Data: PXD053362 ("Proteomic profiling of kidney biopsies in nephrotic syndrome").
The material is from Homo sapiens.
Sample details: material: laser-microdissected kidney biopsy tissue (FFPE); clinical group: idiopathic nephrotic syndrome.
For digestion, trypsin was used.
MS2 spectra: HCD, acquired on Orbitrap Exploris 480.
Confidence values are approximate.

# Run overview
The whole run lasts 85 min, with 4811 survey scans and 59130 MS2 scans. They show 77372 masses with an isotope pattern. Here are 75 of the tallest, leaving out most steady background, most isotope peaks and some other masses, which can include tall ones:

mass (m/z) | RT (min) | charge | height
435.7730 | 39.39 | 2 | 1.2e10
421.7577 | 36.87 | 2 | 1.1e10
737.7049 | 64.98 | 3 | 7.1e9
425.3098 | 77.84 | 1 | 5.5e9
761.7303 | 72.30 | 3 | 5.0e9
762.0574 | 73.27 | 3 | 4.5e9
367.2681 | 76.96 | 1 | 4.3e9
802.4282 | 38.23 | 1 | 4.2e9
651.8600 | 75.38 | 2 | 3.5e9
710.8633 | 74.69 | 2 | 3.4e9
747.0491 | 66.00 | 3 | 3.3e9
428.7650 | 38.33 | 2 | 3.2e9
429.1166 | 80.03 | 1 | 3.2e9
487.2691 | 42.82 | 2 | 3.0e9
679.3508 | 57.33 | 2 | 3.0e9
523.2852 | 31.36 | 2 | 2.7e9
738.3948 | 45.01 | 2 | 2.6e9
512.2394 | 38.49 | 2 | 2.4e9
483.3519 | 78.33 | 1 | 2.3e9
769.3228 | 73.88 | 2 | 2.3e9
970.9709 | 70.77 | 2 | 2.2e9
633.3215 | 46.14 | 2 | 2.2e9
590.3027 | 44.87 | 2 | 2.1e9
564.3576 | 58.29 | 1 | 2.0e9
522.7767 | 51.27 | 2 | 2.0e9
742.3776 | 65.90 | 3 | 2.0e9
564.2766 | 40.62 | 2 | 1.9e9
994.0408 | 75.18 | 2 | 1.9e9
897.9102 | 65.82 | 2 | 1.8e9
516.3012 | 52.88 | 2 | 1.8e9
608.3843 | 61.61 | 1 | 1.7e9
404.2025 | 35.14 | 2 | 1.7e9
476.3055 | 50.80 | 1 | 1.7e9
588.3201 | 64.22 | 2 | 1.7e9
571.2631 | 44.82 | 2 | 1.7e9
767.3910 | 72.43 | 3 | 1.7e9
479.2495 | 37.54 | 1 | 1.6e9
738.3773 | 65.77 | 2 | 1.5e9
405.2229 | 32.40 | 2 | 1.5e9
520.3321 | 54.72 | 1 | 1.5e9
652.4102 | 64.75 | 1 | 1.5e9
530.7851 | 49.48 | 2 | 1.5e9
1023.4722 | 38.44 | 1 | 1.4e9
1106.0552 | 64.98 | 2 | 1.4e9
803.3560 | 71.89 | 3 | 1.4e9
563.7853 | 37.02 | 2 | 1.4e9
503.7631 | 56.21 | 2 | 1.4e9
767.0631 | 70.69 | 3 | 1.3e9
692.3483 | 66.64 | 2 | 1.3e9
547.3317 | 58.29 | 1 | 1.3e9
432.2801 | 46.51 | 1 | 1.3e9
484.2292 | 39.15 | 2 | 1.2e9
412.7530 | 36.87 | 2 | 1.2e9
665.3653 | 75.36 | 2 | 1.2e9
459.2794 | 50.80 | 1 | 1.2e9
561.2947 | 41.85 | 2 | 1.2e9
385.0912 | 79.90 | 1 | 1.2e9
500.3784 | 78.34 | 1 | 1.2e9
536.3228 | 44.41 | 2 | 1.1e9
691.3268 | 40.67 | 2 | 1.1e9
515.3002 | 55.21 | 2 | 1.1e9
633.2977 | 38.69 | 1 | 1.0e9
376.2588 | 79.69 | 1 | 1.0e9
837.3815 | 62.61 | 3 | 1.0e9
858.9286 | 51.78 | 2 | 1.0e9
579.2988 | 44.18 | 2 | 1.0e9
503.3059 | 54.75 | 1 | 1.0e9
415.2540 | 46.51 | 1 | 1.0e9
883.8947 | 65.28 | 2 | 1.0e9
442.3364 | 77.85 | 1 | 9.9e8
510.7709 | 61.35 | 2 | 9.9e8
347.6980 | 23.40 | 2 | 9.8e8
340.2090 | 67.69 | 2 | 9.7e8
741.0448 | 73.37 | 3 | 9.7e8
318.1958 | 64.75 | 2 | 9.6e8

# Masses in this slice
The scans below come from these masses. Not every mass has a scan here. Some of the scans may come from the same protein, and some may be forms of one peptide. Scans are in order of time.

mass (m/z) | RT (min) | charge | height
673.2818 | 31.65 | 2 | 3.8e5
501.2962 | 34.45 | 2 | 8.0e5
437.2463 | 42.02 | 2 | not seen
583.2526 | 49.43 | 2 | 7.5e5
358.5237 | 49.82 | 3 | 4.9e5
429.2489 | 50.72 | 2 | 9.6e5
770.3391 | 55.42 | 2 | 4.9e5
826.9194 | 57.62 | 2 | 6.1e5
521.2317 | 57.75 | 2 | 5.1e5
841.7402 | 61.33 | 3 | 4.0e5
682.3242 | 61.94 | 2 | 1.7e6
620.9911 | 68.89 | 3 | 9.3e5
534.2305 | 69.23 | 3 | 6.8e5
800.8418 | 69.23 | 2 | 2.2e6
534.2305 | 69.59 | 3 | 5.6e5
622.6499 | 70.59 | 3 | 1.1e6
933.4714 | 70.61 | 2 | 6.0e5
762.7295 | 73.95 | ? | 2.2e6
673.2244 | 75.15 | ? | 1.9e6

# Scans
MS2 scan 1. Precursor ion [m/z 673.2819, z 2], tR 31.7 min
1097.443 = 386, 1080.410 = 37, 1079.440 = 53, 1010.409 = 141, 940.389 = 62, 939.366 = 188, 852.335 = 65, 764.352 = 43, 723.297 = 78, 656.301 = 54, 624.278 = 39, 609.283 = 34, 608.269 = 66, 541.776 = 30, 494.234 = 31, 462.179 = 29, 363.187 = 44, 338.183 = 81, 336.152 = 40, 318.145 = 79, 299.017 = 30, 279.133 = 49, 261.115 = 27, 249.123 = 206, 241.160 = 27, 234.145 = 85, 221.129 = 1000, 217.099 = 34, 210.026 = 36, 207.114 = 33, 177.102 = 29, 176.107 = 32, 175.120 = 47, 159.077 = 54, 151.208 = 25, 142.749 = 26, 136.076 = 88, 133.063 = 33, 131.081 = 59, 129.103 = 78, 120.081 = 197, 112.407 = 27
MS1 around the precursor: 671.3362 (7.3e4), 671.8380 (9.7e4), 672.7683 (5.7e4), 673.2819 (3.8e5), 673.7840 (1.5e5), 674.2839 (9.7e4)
Proposed sequence: TFSASEDNMESK
Reliability: near certain, 99%
Close rivals: none
From: S-methylmethionine--homocysteine S-methyltransferase BHMT2 (BHMT2, Q9H2M3)
Explained peaks: 120.081 = imm F, 129.103 = y_1-H2O+, 131.081 = internal SA-CO, 159.077 = internal SA, 221.129 = a_2+, 234.145 = y_2+, 249.123 = b_2+, 318.145 = b_3-H2O+, 336.152 = b_3+, 363.187 = y_3+, 608.269 = y_5+, 723.297 = y_6+, 852.335 = b_8+, 939.366 = y_8+, 1010.409 = y_9+, 1079.440 = y_10-H2O+, 1080.410 = y_10-NH3+, 1097.443 = y_10+

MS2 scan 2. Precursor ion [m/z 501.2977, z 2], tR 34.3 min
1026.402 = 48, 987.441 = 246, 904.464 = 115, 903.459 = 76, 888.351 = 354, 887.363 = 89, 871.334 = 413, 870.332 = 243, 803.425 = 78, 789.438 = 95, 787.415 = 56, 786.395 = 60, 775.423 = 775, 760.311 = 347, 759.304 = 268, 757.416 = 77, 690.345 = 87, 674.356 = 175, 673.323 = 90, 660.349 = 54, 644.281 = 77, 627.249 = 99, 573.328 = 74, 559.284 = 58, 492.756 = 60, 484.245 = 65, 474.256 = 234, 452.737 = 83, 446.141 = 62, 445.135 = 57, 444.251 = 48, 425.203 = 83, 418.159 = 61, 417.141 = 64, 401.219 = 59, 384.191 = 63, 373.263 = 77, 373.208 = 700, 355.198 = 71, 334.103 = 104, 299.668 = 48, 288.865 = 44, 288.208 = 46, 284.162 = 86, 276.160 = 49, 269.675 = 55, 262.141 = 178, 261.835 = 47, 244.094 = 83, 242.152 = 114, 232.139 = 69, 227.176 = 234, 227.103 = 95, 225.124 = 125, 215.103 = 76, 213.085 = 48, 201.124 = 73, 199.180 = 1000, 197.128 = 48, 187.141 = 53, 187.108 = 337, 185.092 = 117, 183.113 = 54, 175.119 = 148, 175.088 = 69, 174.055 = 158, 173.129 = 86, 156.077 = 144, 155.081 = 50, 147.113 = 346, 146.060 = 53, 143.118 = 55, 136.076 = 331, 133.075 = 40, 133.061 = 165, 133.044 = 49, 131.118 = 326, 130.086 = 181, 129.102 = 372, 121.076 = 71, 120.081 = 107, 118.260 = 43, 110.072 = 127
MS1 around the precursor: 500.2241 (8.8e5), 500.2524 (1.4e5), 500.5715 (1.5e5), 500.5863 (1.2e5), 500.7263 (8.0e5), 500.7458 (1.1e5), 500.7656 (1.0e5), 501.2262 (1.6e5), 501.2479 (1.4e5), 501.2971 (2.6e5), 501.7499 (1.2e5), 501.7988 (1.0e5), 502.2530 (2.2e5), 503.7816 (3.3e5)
Proposed sequence: LITTVTPEK
Reliability: near certain, 99%
Close rivals: none
From: Band 4.1-like protein 3 (EPB41L3, Q9Y2J2)
Explained peaks: 129.102 = y_1-H2O+, 130.086 = y_1-NH3+, 147.113 = y_1+, 199.180 = a_2+, 227.176 = b_2+, 276.160 = y_2+, 355.198 = y_3-H2O+, 373.208 = y_3+, 474.256 = y_4+, 573.328 = y_5+, 757.416 = y_7-H2O+, 775.423 = y_7+

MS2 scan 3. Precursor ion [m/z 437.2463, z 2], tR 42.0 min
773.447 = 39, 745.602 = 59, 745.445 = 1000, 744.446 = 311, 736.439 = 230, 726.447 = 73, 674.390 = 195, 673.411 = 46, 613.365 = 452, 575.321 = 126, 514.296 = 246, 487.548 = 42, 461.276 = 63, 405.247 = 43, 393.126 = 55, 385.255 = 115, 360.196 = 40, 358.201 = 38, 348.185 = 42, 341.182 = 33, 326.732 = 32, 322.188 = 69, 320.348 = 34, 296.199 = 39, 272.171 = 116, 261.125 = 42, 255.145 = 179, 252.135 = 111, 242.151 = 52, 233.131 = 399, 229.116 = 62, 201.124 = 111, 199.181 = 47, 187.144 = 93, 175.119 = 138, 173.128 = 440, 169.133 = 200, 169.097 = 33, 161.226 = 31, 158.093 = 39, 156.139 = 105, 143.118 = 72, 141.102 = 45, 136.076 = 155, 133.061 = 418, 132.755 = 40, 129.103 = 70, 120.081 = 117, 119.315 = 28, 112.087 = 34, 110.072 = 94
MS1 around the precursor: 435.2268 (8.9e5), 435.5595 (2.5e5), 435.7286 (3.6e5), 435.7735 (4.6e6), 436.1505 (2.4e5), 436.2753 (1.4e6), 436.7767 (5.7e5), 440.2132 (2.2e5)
Proposed sequence: M[+15.9949]IVEIPR
Reliability: near certain, 99%
Close rivals: none
From: Inorganic pyrophosphatase 2, mitochondrial (PPA2, Q9H2U2)
Explained peaks: 112.087 = imm R-NH3, 158.093 = y_1-NH3+, 175.119 = y_1+, 233.131 = a_2+, 255.145 = y_2-NH3+, 261.125 = b_2+, 272.171 = y_2+, 296.199 = b_3-CH4SO+, 360.196 = b_3+, 385.255 = y_3+, 405.247 = prec-CH4SO++, 514.296 = y_4+, 613.365 = y_5+, 726.447 = y_6+

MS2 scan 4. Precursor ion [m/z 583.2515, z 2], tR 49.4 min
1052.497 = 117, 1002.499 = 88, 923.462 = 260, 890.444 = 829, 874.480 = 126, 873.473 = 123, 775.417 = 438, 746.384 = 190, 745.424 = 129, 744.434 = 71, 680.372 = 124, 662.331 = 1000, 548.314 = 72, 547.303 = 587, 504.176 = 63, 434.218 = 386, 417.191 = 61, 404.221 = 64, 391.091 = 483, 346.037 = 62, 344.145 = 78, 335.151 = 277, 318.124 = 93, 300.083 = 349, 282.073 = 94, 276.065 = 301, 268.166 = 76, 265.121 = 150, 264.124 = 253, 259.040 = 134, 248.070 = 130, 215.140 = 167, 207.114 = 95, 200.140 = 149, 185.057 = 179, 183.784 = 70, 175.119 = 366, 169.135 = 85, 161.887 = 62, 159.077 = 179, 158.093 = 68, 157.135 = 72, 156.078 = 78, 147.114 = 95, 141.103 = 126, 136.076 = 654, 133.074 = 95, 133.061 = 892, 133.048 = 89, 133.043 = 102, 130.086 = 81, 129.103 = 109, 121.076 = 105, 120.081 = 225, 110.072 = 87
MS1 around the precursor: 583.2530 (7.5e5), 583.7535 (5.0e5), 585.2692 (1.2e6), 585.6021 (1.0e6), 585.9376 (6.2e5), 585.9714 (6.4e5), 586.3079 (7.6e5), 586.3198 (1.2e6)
Proposed sequence: DC[+57.0215]DLDIVC[+57.0215]R
Reliability: near certain, 99%
Close rivals: none
From: Aldehyde dehydrogenase family 3 member A2 (ALDH3A2, P51648)
Explained peaks: 133.043 = imm C(cam), 158.093 = y_1-NH3+, 175.119 = y_1+, 248.070 = a_2+, 276.065 = b_2+, 318.124 = y_2-NH3+, 335.151 = y_2+, 344.145 = internal DLD, 391.091 = b_3+, 417.191 = y_3-NH3+, 434.218 = y_3+, 504.176 = b_4+, 547.303 = y_4+, 662.331 = y_5+, 775.417 = y_6+, 890.444 = y_7+

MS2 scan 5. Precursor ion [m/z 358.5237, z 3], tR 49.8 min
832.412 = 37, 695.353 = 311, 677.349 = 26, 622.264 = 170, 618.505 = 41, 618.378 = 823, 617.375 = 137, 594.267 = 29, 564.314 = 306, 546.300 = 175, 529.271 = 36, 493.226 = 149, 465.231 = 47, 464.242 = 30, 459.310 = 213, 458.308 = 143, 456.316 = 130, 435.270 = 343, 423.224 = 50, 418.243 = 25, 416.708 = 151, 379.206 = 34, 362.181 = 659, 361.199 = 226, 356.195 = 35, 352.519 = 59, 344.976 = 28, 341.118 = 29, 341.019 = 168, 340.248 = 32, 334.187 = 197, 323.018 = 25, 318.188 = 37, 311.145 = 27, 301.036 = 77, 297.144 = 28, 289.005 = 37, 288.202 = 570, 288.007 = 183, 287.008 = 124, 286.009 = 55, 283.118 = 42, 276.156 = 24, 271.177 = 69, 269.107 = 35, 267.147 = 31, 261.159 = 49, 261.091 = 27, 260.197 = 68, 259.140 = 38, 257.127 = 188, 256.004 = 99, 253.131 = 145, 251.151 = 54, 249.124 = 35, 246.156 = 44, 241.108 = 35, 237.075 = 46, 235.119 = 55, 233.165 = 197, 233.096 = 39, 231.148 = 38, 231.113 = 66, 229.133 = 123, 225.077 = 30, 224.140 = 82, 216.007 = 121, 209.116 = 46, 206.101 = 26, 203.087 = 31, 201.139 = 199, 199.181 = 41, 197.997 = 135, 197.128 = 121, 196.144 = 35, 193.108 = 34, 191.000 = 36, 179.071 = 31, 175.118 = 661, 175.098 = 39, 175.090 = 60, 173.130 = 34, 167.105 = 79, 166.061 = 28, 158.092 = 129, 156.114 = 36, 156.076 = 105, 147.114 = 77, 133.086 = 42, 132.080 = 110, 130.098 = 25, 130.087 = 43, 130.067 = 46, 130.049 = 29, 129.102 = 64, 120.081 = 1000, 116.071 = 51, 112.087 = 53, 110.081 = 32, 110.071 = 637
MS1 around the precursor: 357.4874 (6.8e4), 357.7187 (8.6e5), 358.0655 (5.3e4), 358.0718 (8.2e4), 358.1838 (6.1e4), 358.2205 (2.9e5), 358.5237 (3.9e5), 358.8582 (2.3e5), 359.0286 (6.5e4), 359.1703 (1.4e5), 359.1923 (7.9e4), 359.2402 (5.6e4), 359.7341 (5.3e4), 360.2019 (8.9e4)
Proposed sequence: QLHMEFLR
Reliability: near certain, 99%
Close rivals: none
From: S-methylmethionine--homocysteine S-methyltransferase BHMT2 (BHMT2, Q9H2M3)
Explained peaks: 110.071 = imm H, 112.087 = imm R-NH3, 120.081 = imm F, 158.092 = y_1-NH3+, 175.118 = y_1+, 224.140 = b_2-H2O+, 233.096 = internal ME-CO, 233.165 = internal FL-CO, 251.151 = internal LH, 261.091 = internal ME, 261.159 = internal FL, 269.107 = internal HM, 271.177 = y_2-NH3+, 288.202 = y_2+, 311.145 = b_5-H2O++, 352.519 = prec-H2O+++, 361.199 = b_3-H2O+, 362.181 = b_3-NH3+, 379.206 = b_3+, 416.708 = y_6++, 418.243 = y_3-NH3+, 435.270 = y_3+, 464.242 = y_7-H2O++, 493.226 = b_4-NH3+, 546.300 = y_4-H2O+, 564.314 = y_4+, 622.264 = b_5-NH3+, 695.353 = y_5+, 832.412 = y_6+

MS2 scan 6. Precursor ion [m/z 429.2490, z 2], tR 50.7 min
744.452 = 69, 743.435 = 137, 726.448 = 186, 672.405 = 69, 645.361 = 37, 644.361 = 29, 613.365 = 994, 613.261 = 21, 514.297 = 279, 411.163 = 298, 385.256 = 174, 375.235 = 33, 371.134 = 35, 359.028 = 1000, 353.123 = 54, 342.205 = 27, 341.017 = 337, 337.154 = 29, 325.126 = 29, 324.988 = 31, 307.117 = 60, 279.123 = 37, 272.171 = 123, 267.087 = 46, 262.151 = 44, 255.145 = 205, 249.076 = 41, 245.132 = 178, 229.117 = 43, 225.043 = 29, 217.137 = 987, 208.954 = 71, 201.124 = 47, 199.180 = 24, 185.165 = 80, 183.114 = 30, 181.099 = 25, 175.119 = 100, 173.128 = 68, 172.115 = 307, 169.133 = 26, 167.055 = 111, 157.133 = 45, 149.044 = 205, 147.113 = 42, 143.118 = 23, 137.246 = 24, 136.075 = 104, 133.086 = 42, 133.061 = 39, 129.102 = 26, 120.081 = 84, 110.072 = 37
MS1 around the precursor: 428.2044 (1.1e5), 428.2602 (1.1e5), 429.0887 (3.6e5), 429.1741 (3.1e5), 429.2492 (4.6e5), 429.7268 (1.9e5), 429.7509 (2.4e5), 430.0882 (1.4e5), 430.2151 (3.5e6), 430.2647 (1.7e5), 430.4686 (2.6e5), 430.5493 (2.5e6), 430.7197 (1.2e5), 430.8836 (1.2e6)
Compared with scan 3, the neutral mass is about 15.99 Da lighter. The peaks in common include that scan's y_1+, y_2+, y_3+, y_4+, y_5+ and y_6+. Shifted by that mass: that scan's b_2+ to 245.132.
Proposed sequence: MIVEIPR
Reliability: near certain, 99%
Close rivals: none
From: Inorganic pyrophosphatase 2, mitochondrial (PPA2, Q9H2U2)
Explained peaks: 175.119 = y_1+, 201.124 = internal VE-CO, 217.137 = a_2+, 229.117 = internal VE, 245.132 = b_2+, 255.145 = y_2-NH3+, 272.171 = y_2+, 342.205 = internal IVE, 385.256 = y_3+, 514.297 = y_4+, 613.365 = y_5+, 726.448 = y_6+

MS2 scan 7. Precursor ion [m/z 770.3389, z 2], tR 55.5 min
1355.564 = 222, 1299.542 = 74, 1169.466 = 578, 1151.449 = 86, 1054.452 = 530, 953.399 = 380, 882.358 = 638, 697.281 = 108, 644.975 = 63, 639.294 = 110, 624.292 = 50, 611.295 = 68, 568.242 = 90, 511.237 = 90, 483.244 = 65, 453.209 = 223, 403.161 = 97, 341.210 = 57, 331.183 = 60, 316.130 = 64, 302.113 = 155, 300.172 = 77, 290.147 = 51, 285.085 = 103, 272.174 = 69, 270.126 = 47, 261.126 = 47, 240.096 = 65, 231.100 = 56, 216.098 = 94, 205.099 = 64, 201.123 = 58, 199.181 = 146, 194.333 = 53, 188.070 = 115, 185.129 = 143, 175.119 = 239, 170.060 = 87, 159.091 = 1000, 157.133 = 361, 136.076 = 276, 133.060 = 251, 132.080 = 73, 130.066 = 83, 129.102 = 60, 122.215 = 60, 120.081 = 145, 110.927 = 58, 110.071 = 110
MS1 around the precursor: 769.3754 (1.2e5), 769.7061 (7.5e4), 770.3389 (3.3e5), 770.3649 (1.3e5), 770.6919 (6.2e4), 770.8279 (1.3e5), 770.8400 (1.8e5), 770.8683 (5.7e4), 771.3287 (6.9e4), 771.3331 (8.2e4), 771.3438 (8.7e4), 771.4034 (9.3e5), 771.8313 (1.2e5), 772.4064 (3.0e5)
Proposed sequence: ALWDTAGQEDYDR
Reliability: near certain, 99%
Close rivals: none
From: Transforming protein RhoA (RHOA, P61586) (or a close relative)
Explained peaks: 136.076 = imm Y, 157.133 = a_2+, 159.091 = imm W, 175.119 = y_1+, 185.129 = b_2+, 272.174 = internal LW-CO, 290.147 = y_2+, 300.172 = internal LW, 302.113 = internal WD, 403.161 = internal WDT, 453.209 = y_3+, 568.242 = y_4+, 697.281 = y_5+, 882.358 = y_7+, 953.399 = y_8+, 1054.452 = y_9+, 1151.449 = y_10-H2O+, 1169.466 = y_10+, 1355.564 = y_11+

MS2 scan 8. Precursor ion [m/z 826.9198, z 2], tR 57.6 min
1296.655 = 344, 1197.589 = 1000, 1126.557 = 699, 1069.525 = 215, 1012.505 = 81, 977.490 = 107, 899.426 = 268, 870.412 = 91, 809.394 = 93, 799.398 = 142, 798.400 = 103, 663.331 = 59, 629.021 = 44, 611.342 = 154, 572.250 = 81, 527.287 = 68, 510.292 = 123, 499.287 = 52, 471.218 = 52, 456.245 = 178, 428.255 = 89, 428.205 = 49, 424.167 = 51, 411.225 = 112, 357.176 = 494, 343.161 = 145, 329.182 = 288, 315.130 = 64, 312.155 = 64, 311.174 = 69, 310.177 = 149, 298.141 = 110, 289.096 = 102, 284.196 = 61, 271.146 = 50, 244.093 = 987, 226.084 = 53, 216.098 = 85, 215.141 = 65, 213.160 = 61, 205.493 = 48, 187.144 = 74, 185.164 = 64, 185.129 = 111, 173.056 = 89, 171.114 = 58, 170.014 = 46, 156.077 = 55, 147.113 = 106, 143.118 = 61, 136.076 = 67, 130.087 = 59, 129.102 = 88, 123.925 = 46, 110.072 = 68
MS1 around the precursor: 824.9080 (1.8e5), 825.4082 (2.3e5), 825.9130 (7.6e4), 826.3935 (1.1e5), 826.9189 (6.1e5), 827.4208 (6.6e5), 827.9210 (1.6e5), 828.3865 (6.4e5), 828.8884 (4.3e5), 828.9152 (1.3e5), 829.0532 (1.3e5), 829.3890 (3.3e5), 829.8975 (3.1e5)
Proposed sequence: GDALVAGGIC[+57.0215]QTSIYK
Reliability: near certain, 99%
Close rivals: none
From: S-methylmethionine--homocysteine S-methyltransferase BHMT2 (BHMT2, Q9H2M3)
Explained peaks: 129.102 = y_1-H2O+, 130.087 = y_1-NH3+, 136.076 = imm Y, 143.118 = internal VA-CO, 147.113 = y_1+, 171.114 = internal VA, 173.056 = b_2+, 185.129 = internal AL, 185.164 = internal LV-CO, 213.160 = internal LV, 216.098 = a_3+, 226.084 = b_3-H2O+, 244.093 = b_3+, 284.196 = internal ALV, 289.096 = internal C[+57.0215]Q, 310.177 = y_2+, 329.182 = a_4+, 357.176 = b_4+, 456.245 = b_5+, 499.287 = a_6+, 510.292 = y_4+, 527.287 = b_6+, 611.342 = y_5+, 798.400 = y_15++, 899.426 = y_7+, 1012.505 = y_8+, 1069.525 = y_9+, 1126.557 = y_10+, 1197.589 = y_11+, 1296.655 = y_12+

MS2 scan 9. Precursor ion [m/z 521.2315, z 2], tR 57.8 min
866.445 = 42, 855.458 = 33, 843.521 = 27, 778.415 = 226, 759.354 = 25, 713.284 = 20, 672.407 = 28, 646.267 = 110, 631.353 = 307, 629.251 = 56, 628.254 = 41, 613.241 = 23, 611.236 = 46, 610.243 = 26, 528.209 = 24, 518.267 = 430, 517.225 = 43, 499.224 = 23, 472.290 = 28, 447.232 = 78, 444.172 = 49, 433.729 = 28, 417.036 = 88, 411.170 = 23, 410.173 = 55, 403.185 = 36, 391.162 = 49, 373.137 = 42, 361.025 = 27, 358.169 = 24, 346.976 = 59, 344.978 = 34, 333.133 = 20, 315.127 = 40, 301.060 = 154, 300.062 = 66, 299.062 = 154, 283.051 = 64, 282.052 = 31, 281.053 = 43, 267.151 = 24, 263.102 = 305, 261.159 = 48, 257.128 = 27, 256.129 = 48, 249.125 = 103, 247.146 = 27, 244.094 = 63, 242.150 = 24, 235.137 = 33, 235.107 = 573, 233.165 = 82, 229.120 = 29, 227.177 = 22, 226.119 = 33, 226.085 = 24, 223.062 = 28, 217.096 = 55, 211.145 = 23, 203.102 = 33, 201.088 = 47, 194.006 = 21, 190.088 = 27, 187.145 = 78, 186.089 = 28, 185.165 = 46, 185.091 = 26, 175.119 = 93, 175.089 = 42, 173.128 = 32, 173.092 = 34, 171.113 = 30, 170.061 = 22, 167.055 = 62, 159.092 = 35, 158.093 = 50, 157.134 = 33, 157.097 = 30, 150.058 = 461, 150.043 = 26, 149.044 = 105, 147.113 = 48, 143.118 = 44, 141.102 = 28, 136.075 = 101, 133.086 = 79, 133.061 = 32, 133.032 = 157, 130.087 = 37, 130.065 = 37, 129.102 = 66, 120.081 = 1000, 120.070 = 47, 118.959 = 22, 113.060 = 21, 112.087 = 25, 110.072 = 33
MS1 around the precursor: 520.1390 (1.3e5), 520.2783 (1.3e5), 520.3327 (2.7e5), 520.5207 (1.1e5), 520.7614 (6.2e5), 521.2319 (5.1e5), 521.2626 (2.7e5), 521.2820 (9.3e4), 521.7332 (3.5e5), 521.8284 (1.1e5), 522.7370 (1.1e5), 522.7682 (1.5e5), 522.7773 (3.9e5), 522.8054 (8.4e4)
Proposed sequence: TTAENEFVM
Reliability: near certain, 99%
Close rivals: none
From: Keratin, type II cytoskeletal 5 (KRT5, P13647) (or a close relative), a common contaminant
Explained peaks: 120.081 = imm F, 150.058 = y_1+, 185.091 = b_2-H2O+, 203.102 = b_2+, 249.125 = y_2+, 256.129 = b_3-H2O+, 315.127 = internal AEN, 373.137 = internal ENE, 391.162 = internal NEF, 403.185 = b_4+, 444.172 = internal AENE, 517.225 = b_5+, 628.254 = b_6-H2O+, 646.267 = b_6+

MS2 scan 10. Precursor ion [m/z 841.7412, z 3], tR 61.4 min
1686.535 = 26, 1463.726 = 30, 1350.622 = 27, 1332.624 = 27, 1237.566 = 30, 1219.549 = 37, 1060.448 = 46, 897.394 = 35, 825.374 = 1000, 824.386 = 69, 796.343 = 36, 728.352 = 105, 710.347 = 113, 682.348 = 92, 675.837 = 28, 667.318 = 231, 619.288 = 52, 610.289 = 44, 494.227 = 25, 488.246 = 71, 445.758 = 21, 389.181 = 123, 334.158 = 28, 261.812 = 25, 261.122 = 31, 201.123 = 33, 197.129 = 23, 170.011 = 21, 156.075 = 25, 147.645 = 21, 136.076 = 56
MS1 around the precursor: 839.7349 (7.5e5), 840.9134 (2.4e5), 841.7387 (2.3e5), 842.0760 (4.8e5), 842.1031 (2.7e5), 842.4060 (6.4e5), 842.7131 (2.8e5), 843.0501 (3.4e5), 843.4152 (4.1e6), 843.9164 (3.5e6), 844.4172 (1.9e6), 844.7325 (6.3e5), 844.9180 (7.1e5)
Proposed sequence: LSGVQDGHQDISLLYTEPGAGQTH
Reliability: very likely, 90%
Close rivals: none
From: Collagen alpha-1(XVIII) chain (COL18A1, P39060)
Explained peaks: 136.076 = imm Y, 156.075 = y_1+, 201.123 = b_2+, 334.158 = y_7++, 389.181 = b_8-NH3++, 494.227 = internal HQDI, 610.289 = b_12-H2O++, 619.288 = b_12++, 667.318 = y_7+, 675.837 = b_13++, 796.343 = y_8+, 897.394 = y_9+, 1060.448 = y_10+, 1219.549 = b_12-H2O+, 1237.566 = b_12+, 1332.624 = b_13-H2O+, 1463.726 = b_14+

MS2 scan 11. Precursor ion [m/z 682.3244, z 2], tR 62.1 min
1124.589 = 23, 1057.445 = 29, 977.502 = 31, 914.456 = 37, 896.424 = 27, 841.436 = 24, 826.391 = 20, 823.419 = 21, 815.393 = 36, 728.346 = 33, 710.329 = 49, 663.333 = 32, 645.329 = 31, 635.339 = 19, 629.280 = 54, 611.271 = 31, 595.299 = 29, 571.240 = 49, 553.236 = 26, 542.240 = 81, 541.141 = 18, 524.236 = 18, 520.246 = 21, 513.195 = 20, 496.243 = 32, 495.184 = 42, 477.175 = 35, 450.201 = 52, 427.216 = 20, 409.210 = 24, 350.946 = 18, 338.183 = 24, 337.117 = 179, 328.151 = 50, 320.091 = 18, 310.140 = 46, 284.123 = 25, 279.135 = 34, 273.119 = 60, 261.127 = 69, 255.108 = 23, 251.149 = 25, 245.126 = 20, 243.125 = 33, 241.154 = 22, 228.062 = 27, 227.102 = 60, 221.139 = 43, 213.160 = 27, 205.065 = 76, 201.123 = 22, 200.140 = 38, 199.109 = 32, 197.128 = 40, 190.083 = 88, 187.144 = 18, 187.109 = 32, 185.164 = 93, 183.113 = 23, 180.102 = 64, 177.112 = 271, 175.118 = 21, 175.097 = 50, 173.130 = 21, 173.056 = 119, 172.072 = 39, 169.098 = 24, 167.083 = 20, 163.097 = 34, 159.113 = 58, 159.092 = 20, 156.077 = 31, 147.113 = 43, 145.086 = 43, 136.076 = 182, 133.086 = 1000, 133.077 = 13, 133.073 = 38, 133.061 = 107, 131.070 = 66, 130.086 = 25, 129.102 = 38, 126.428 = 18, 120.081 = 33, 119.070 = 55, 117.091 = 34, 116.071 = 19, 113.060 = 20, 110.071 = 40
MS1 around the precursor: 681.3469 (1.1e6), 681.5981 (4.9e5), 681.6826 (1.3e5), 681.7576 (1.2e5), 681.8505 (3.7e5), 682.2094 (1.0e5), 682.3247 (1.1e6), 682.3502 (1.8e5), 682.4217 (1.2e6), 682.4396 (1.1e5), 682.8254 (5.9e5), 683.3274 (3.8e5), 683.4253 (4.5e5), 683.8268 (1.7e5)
Proposed sequence: VSPETVDSVIM[+15.9949]GN
Reliability: near certain, 98%
Close rivals: none
From: 3-ketoacyl-CoA thiolase, mitochondrial (ACAA2, P42765)
Explained peaks: 133.061 = y_1+, 159.113 = a_2+, 169.098 = b_2-H2O+, 172.072 = y_2-H2O+, 173.056 = y_2-NH3+, 187.109 = b_2+, 190.083 = y_2+, 273.119 = y_3-CH4SO+, 320.091 = y_3-NH3+, 337.117 = y_3+, 450.201 = y_4+, 496.243 = b_5-H2O+, 595.299 = b_6-H2O+, 710.329 = b_7-H2O+, 728.346 = b_7+, 815.393 = b_8+, 896.424 = b_9-H2O+, 914.456 = b_9+

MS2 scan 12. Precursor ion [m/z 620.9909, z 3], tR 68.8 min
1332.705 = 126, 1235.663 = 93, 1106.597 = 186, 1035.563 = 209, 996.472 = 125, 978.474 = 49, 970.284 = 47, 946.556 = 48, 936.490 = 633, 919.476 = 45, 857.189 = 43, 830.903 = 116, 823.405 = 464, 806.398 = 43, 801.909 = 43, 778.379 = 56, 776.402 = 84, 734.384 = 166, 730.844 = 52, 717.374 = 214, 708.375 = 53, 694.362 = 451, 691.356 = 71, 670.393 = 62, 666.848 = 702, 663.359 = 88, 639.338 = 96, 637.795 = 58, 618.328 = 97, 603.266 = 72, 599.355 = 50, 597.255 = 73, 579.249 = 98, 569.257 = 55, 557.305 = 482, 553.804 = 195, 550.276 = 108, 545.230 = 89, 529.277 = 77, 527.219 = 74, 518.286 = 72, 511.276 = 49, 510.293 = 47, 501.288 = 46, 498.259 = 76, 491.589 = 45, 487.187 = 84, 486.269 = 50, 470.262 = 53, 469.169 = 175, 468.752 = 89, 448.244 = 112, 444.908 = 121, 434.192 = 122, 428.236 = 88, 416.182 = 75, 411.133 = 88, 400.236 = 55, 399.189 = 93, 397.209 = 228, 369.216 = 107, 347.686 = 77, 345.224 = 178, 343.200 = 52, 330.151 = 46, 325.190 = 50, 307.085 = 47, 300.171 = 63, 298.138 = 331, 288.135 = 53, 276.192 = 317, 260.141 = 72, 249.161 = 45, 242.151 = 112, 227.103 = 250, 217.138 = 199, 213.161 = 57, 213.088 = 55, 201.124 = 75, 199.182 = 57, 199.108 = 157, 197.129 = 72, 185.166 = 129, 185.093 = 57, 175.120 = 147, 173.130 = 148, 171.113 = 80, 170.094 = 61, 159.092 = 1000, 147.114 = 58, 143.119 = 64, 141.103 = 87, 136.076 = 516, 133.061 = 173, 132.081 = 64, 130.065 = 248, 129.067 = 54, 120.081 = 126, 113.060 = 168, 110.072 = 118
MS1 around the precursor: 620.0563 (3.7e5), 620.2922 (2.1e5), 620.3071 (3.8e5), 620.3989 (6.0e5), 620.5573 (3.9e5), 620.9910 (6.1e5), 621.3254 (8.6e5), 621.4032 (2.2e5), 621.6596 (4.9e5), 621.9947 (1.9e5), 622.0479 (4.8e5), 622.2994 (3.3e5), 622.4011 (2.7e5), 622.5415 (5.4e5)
Proposed sequence: AGLWTPEAVIEHPDAVR
Reliability: near certain, 99%
Close rivals: none
From: S-methylmethionine--homocysteine S-methyltransferase BHMT2 (BHMT2, Q9H2M3)
Explained peaks: 110.072 = imm H, 129.067 = b_2+, 143.119 = internal GL-CO, 159.092 = imm W, 171.113 = internal GL, 175.120 = y_1+, 185.093 = internal PD-CO, 185.166 = internal VI-CO, 199.108 = internal TP, 213.088 = internal PD, 213.161 = internal VI, 227.103 = internal PE, 242.151 = b_3+, 260.141 = internal WT-CO, 288.135 = internal WT, 298.138 = internal PEA, 300.171 = internal LW, 345.224 = y_3+, 347.686 = y_6++, 397.209 = internal PEAV, 399.189 = internal TPEA, 400.236 = a_4+, 428.236 = b_4+, 468.752 = y_8++, 510.293 = internal PEAVI, 511.276 = b_5-H2O+, 518.286 = y_9++, 529.277 = b_5+, 553.804 = y_10++, 557.305 = y_5+, 618.328 = y_11++, 639.338 = internal PEAVIE, 666.848 = y_12++, 694.362 = y_6+, 708.375 = y_13-H2O++, 717.374 = y_13++, 801.909 = y_14-NH3++, 823.405 = y_7+, 919.476 = y_8-NH3+, 936.490 = y_8+, 1035.563 = y_9+, 1106.597 = y_10+, 1332.705 = y_12+

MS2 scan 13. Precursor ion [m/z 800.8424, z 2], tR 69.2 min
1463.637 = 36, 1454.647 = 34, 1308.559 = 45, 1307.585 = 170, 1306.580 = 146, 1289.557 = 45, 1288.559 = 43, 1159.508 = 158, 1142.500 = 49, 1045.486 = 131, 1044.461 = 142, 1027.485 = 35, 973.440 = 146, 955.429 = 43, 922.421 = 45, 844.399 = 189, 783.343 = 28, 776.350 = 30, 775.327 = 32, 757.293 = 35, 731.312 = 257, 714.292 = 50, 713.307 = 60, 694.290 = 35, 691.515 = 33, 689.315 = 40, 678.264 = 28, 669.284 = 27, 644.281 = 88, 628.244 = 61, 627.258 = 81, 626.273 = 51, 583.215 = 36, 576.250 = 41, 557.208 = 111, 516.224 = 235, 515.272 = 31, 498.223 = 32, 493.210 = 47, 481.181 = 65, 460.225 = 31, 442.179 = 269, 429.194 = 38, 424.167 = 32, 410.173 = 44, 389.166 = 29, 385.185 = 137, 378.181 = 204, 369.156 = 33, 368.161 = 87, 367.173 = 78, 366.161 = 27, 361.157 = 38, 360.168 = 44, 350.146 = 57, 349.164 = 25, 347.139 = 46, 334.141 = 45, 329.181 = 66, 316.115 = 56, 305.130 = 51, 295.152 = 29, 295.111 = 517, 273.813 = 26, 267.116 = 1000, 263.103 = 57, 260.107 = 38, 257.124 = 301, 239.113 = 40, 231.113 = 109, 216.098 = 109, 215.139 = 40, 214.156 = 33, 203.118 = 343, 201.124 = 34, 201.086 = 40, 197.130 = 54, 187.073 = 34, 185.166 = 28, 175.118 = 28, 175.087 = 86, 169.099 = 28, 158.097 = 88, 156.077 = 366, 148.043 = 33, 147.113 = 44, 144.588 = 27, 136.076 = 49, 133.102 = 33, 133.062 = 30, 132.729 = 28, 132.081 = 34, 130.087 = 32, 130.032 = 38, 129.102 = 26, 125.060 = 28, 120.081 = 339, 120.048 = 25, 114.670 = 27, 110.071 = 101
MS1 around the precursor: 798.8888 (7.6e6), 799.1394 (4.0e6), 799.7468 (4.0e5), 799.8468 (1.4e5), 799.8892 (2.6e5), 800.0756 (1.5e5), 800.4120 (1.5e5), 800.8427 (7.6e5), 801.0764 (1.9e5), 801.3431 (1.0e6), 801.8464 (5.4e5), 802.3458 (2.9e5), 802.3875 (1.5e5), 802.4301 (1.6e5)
Proposed sequence: M[+15.9949]FFDAELSQMQTH
Reliability: near certain, 99%
Close rivals: none
From: Keratin, type II cytoskeletal 5 (KRT5, P13647) (or a close relative), a common contaminant
Explained peaks: 110.071 = imm H, 120.048 = a_1+, 120.081 = imm F, 156.077 = y_1+, 187.073 = internal DA, 201.086 = internal AE, 201.124 = internal LS, 216.098 = internal SQ, 231.113 = b_2-CH4SO+, 239.113 = y_2-H2O+, 257.124 = y_2+, 260.107 = internal QM, 263.103 = internal FD, 267.116 = a_2+, 295.111 = b_2+, 316.115 = internal DAE, 329.181 = internal LSQ, 334.141 = internal FDA, 347.139 = internal SQM, 361.157 = internal MQT, 366.161 = y_6++, 367.173 = y_3-H2O+, 368.161 = y_3-NH3+, 378.181 = b_3-CH4SO+, 385.185 = y_3+, 410.173 = internal FFD, 424.167 = b_3-H2O+, 442.179 = b_3+, 460.225 = internal LSQM, 493.210 = b_4-CH4SO+, 516.224 = y_4+, 557.208 = b_4+, 626.273 = y_5-H2O+, 627.258 = y_5-NH3+, 628.244 = b_5+, 644.281 = y_5+, 713.307 = y_6-H2O+, 714.292 = y_6-NH3+, 731.312 = y_6+, 757.293 = b_6+, 844.399 = y_7+, 955.429 = y_8-H2O+, 973.440 = y_8+, 1159.508 = y_10+, 1288.559 = y_11-H2O+, 1289.557 = y_11-NH3+, 1306.580 = y_11+, 1307.585 = y_11+ isotope

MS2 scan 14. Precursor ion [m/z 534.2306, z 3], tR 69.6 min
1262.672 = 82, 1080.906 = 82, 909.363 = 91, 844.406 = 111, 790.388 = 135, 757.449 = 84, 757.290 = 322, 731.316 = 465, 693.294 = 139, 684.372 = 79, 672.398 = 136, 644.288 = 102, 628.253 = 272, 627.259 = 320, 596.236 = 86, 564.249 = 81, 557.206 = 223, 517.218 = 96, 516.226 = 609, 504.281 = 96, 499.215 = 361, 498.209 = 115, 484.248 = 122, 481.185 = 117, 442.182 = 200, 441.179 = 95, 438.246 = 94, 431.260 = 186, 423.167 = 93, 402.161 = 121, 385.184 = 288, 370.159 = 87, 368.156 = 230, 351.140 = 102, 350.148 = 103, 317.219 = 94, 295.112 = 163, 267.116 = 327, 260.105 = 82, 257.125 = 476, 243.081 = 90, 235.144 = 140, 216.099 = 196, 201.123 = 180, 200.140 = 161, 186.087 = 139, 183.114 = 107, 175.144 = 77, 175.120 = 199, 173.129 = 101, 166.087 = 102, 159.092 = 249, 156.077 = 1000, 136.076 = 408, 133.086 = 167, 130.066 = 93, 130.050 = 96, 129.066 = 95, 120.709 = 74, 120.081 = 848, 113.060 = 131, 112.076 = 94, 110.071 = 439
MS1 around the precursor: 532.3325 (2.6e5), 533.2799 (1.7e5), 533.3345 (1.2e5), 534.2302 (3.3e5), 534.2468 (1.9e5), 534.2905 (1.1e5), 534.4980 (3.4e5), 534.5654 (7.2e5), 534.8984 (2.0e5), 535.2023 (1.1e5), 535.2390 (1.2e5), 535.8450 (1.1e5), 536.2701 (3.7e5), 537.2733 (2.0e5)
The same neutral mass as scan 13, in a different charge state and at about the same time. Recurring here: scan 13's b_6+, y_1+, y_2+, y_3+, y_4+, y_5+, y_6+ and y_7+.
Proposed sequence: M[+15.9949]FFDAELSQMQTH
Reliability: near certain, 99%
Close rivals: none
From: Keratin, type II cytoskeletal 5 (KRT5, P13647) (or a close relative), a common contaminant
Explained peaks: 110.071 = imm H, 120.081 = imm F, 129.066 = y_2++, 156.077 = y_1+, 173.129 = internal LS-CO, 183.114 = internal LS-H2O, 201.123 = internal LS, 216.099 = internal SQ, 257.125 = y_2+, 260.105 = internal QM, 267.116 = a_2+, 295.112 = b_2+, 368.156 = y_3-NH3+, 385.184 = y_3+, 442.182 = b_3+, 498.209 = y_4-H2O+, 516.226 = y_4+, 557.206 = b_4+, 564.249 = b_5-CH4SO+, 627.259 = y_5-NH3+, 628.253 = b_5+, 644.288 = y_5+, 693.294 = b_6-CH4SO+, 731.316 = y_6+, 757.290 = b_6+, 844.406 = y_7+

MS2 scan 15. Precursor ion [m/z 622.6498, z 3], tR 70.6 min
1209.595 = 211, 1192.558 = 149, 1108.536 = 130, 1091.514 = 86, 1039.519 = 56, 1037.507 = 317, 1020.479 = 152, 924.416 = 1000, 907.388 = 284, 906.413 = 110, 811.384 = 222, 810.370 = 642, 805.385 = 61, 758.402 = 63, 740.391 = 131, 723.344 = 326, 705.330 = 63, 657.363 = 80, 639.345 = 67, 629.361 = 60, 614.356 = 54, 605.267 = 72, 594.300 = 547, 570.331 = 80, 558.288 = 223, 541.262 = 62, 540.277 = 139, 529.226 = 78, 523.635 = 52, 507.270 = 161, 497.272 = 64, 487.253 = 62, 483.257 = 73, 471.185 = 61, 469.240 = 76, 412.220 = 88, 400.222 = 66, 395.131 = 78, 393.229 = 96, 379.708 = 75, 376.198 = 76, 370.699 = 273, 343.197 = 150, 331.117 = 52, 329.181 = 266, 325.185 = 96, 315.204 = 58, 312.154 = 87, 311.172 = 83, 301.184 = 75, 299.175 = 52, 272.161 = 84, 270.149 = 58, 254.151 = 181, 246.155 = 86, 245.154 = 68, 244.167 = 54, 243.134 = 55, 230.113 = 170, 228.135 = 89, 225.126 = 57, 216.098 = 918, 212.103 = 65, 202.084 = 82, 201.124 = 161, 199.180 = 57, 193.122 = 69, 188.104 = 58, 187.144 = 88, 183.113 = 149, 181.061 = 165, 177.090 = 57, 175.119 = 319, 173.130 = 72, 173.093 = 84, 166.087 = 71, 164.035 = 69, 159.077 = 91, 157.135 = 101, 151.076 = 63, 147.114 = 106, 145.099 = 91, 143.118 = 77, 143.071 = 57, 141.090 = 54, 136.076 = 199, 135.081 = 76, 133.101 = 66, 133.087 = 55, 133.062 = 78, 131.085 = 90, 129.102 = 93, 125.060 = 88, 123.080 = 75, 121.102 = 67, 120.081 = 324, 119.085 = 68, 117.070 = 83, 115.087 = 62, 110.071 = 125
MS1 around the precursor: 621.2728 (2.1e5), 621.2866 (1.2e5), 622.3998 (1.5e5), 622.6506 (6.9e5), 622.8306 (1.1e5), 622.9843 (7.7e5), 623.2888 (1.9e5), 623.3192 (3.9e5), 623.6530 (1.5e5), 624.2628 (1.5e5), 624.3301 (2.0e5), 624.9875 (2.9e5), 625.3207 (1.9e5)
Proposed sequence: SQLSAAVTALNSESNFAR
Reliability: near certain, 99%
Close rivals: none
From: Citrate synthase, mitochondrial (CS, O75390)
Explained peaks: 120.081 = imm F, 145.099 = internal TA-CO, 159.077 = internal SA, 173.093 = internal TA, 173.130 = internal LS-CO, 175.119 = y_1+, 183.113 = internal LS-H2O, 188.104 = a_2+, 201.124 = internal LS, 202.084 = internal NS, 212.103 = internal SAA-H2O, 216.098 = b_2+, 228.135 = internal LN, 230.113 = internal SAA, 246.155 = y_2+, 254.151 = internal LSA-H2O, 272.161 = internal LSA, 301.184 = a_3+, 311.172 = b_3-H2O+, 312.154 = b_3-NH3+, 329.181 = b_3+, 343.197 = internal LSAA, 376.198 = y_3-NH3+, 393.229 = y_3+, 400.222 = internal QLSA, 469.240 = b_5-H2O+, 487.253 = b_5+, 507.270 = y_4+, 540.277 = b_6-H2O+, 541.262 = b_6-NH3+, 558.288 = b_6+, 594.300 = y_5+, 629.361 = a_7+, 639.345 = b_7-H2O+, 657.363 = b_7+, 705.330 = y_6-H2O+, 723.344 = y_6+, 740.391 = b_8-H2O+, 758.402 = b_8+, 810.370 = y_7+, 906.413 = y_8-H2O+, 907.388 = y_8-NH3+, 924.416 = y_8+, 1020.479 = y_9-NH3+, 1037.507 = y_9+, 1091.514 = y_10-NH3+, 1108.536 = y_10+, 1192.558 = y_11-NH3+, 1209.595 = y_11+

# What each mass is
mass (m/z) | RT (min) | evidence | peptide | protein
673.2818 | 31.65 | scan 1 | TFSASEDNMESK | BHMT2
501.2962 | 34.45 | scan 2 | LITTVTPEK | EPB41L3
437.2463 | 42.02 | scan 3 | M[+15.9949]IVEIPR | PPA2
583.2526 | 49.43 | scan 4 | DC[+57.0215]DLDIVC[+57.0215]R | ALDH3A2
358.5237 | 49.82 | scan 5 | QLHMEFLR | BHMT2
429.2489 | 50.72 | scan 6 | MIVEIPR | PPA2
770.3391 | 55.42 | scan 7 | ALWDTAGQEDYDR | RHOA (or a close relative)
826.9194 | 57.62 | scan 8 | GDALVAGGIC[+57.0215]QTSIYK | BHMT2
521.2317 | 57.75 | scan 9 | TTAENEFVM | KRT5 (or a close relative), a contaminant
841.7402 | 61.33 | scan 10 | LSGVQDGHQDISLLYTEPGAGQTH | COL18A1
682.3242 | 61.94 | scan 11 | VSPETVDSVIM[+15.9949]GN | ACAA2
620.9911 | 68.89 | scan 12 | AGLWTPEAVIEHPDAVR | BHMT2
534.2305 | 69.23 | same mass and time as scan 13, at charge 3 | M[+15.9949]FFDAELSQMQTH | KRT5 (or a close relative), a contaminant
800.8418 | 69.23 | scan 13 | M[+15.9949]FFDAELSQMQTH | KRT5 (or a close relative), a contaminant
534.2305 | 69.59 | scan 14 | M[+15.9949]FFDAELSQMQTH | KRT5 (or a close relative), a contaminant
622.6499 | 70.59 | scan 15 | SQLSAAVTALNSESNFAR | CS
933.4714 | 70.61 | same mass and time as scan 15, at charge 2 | SQLSAAVTALNSESNFAR | CS
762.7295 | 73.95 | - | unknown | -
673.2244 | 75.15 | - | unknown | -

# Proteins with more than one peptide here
- Scans 1, 5, 8 and 12: 4 peptides of S-methylmethionine--homocysteine S-methyltransferase BHMT2 (BHMT2, Q9H2M3). These scans cover residues 41-65, 75-86 and 105-120 of its 363 residues.
- Scans 9, 13 and 14: 2 peptides of Keratin, type II cytoskeletal 5 (KRT5, P13647), a common contaminant. These scans cover residues 266-274 and 305-317 of its 590 residues.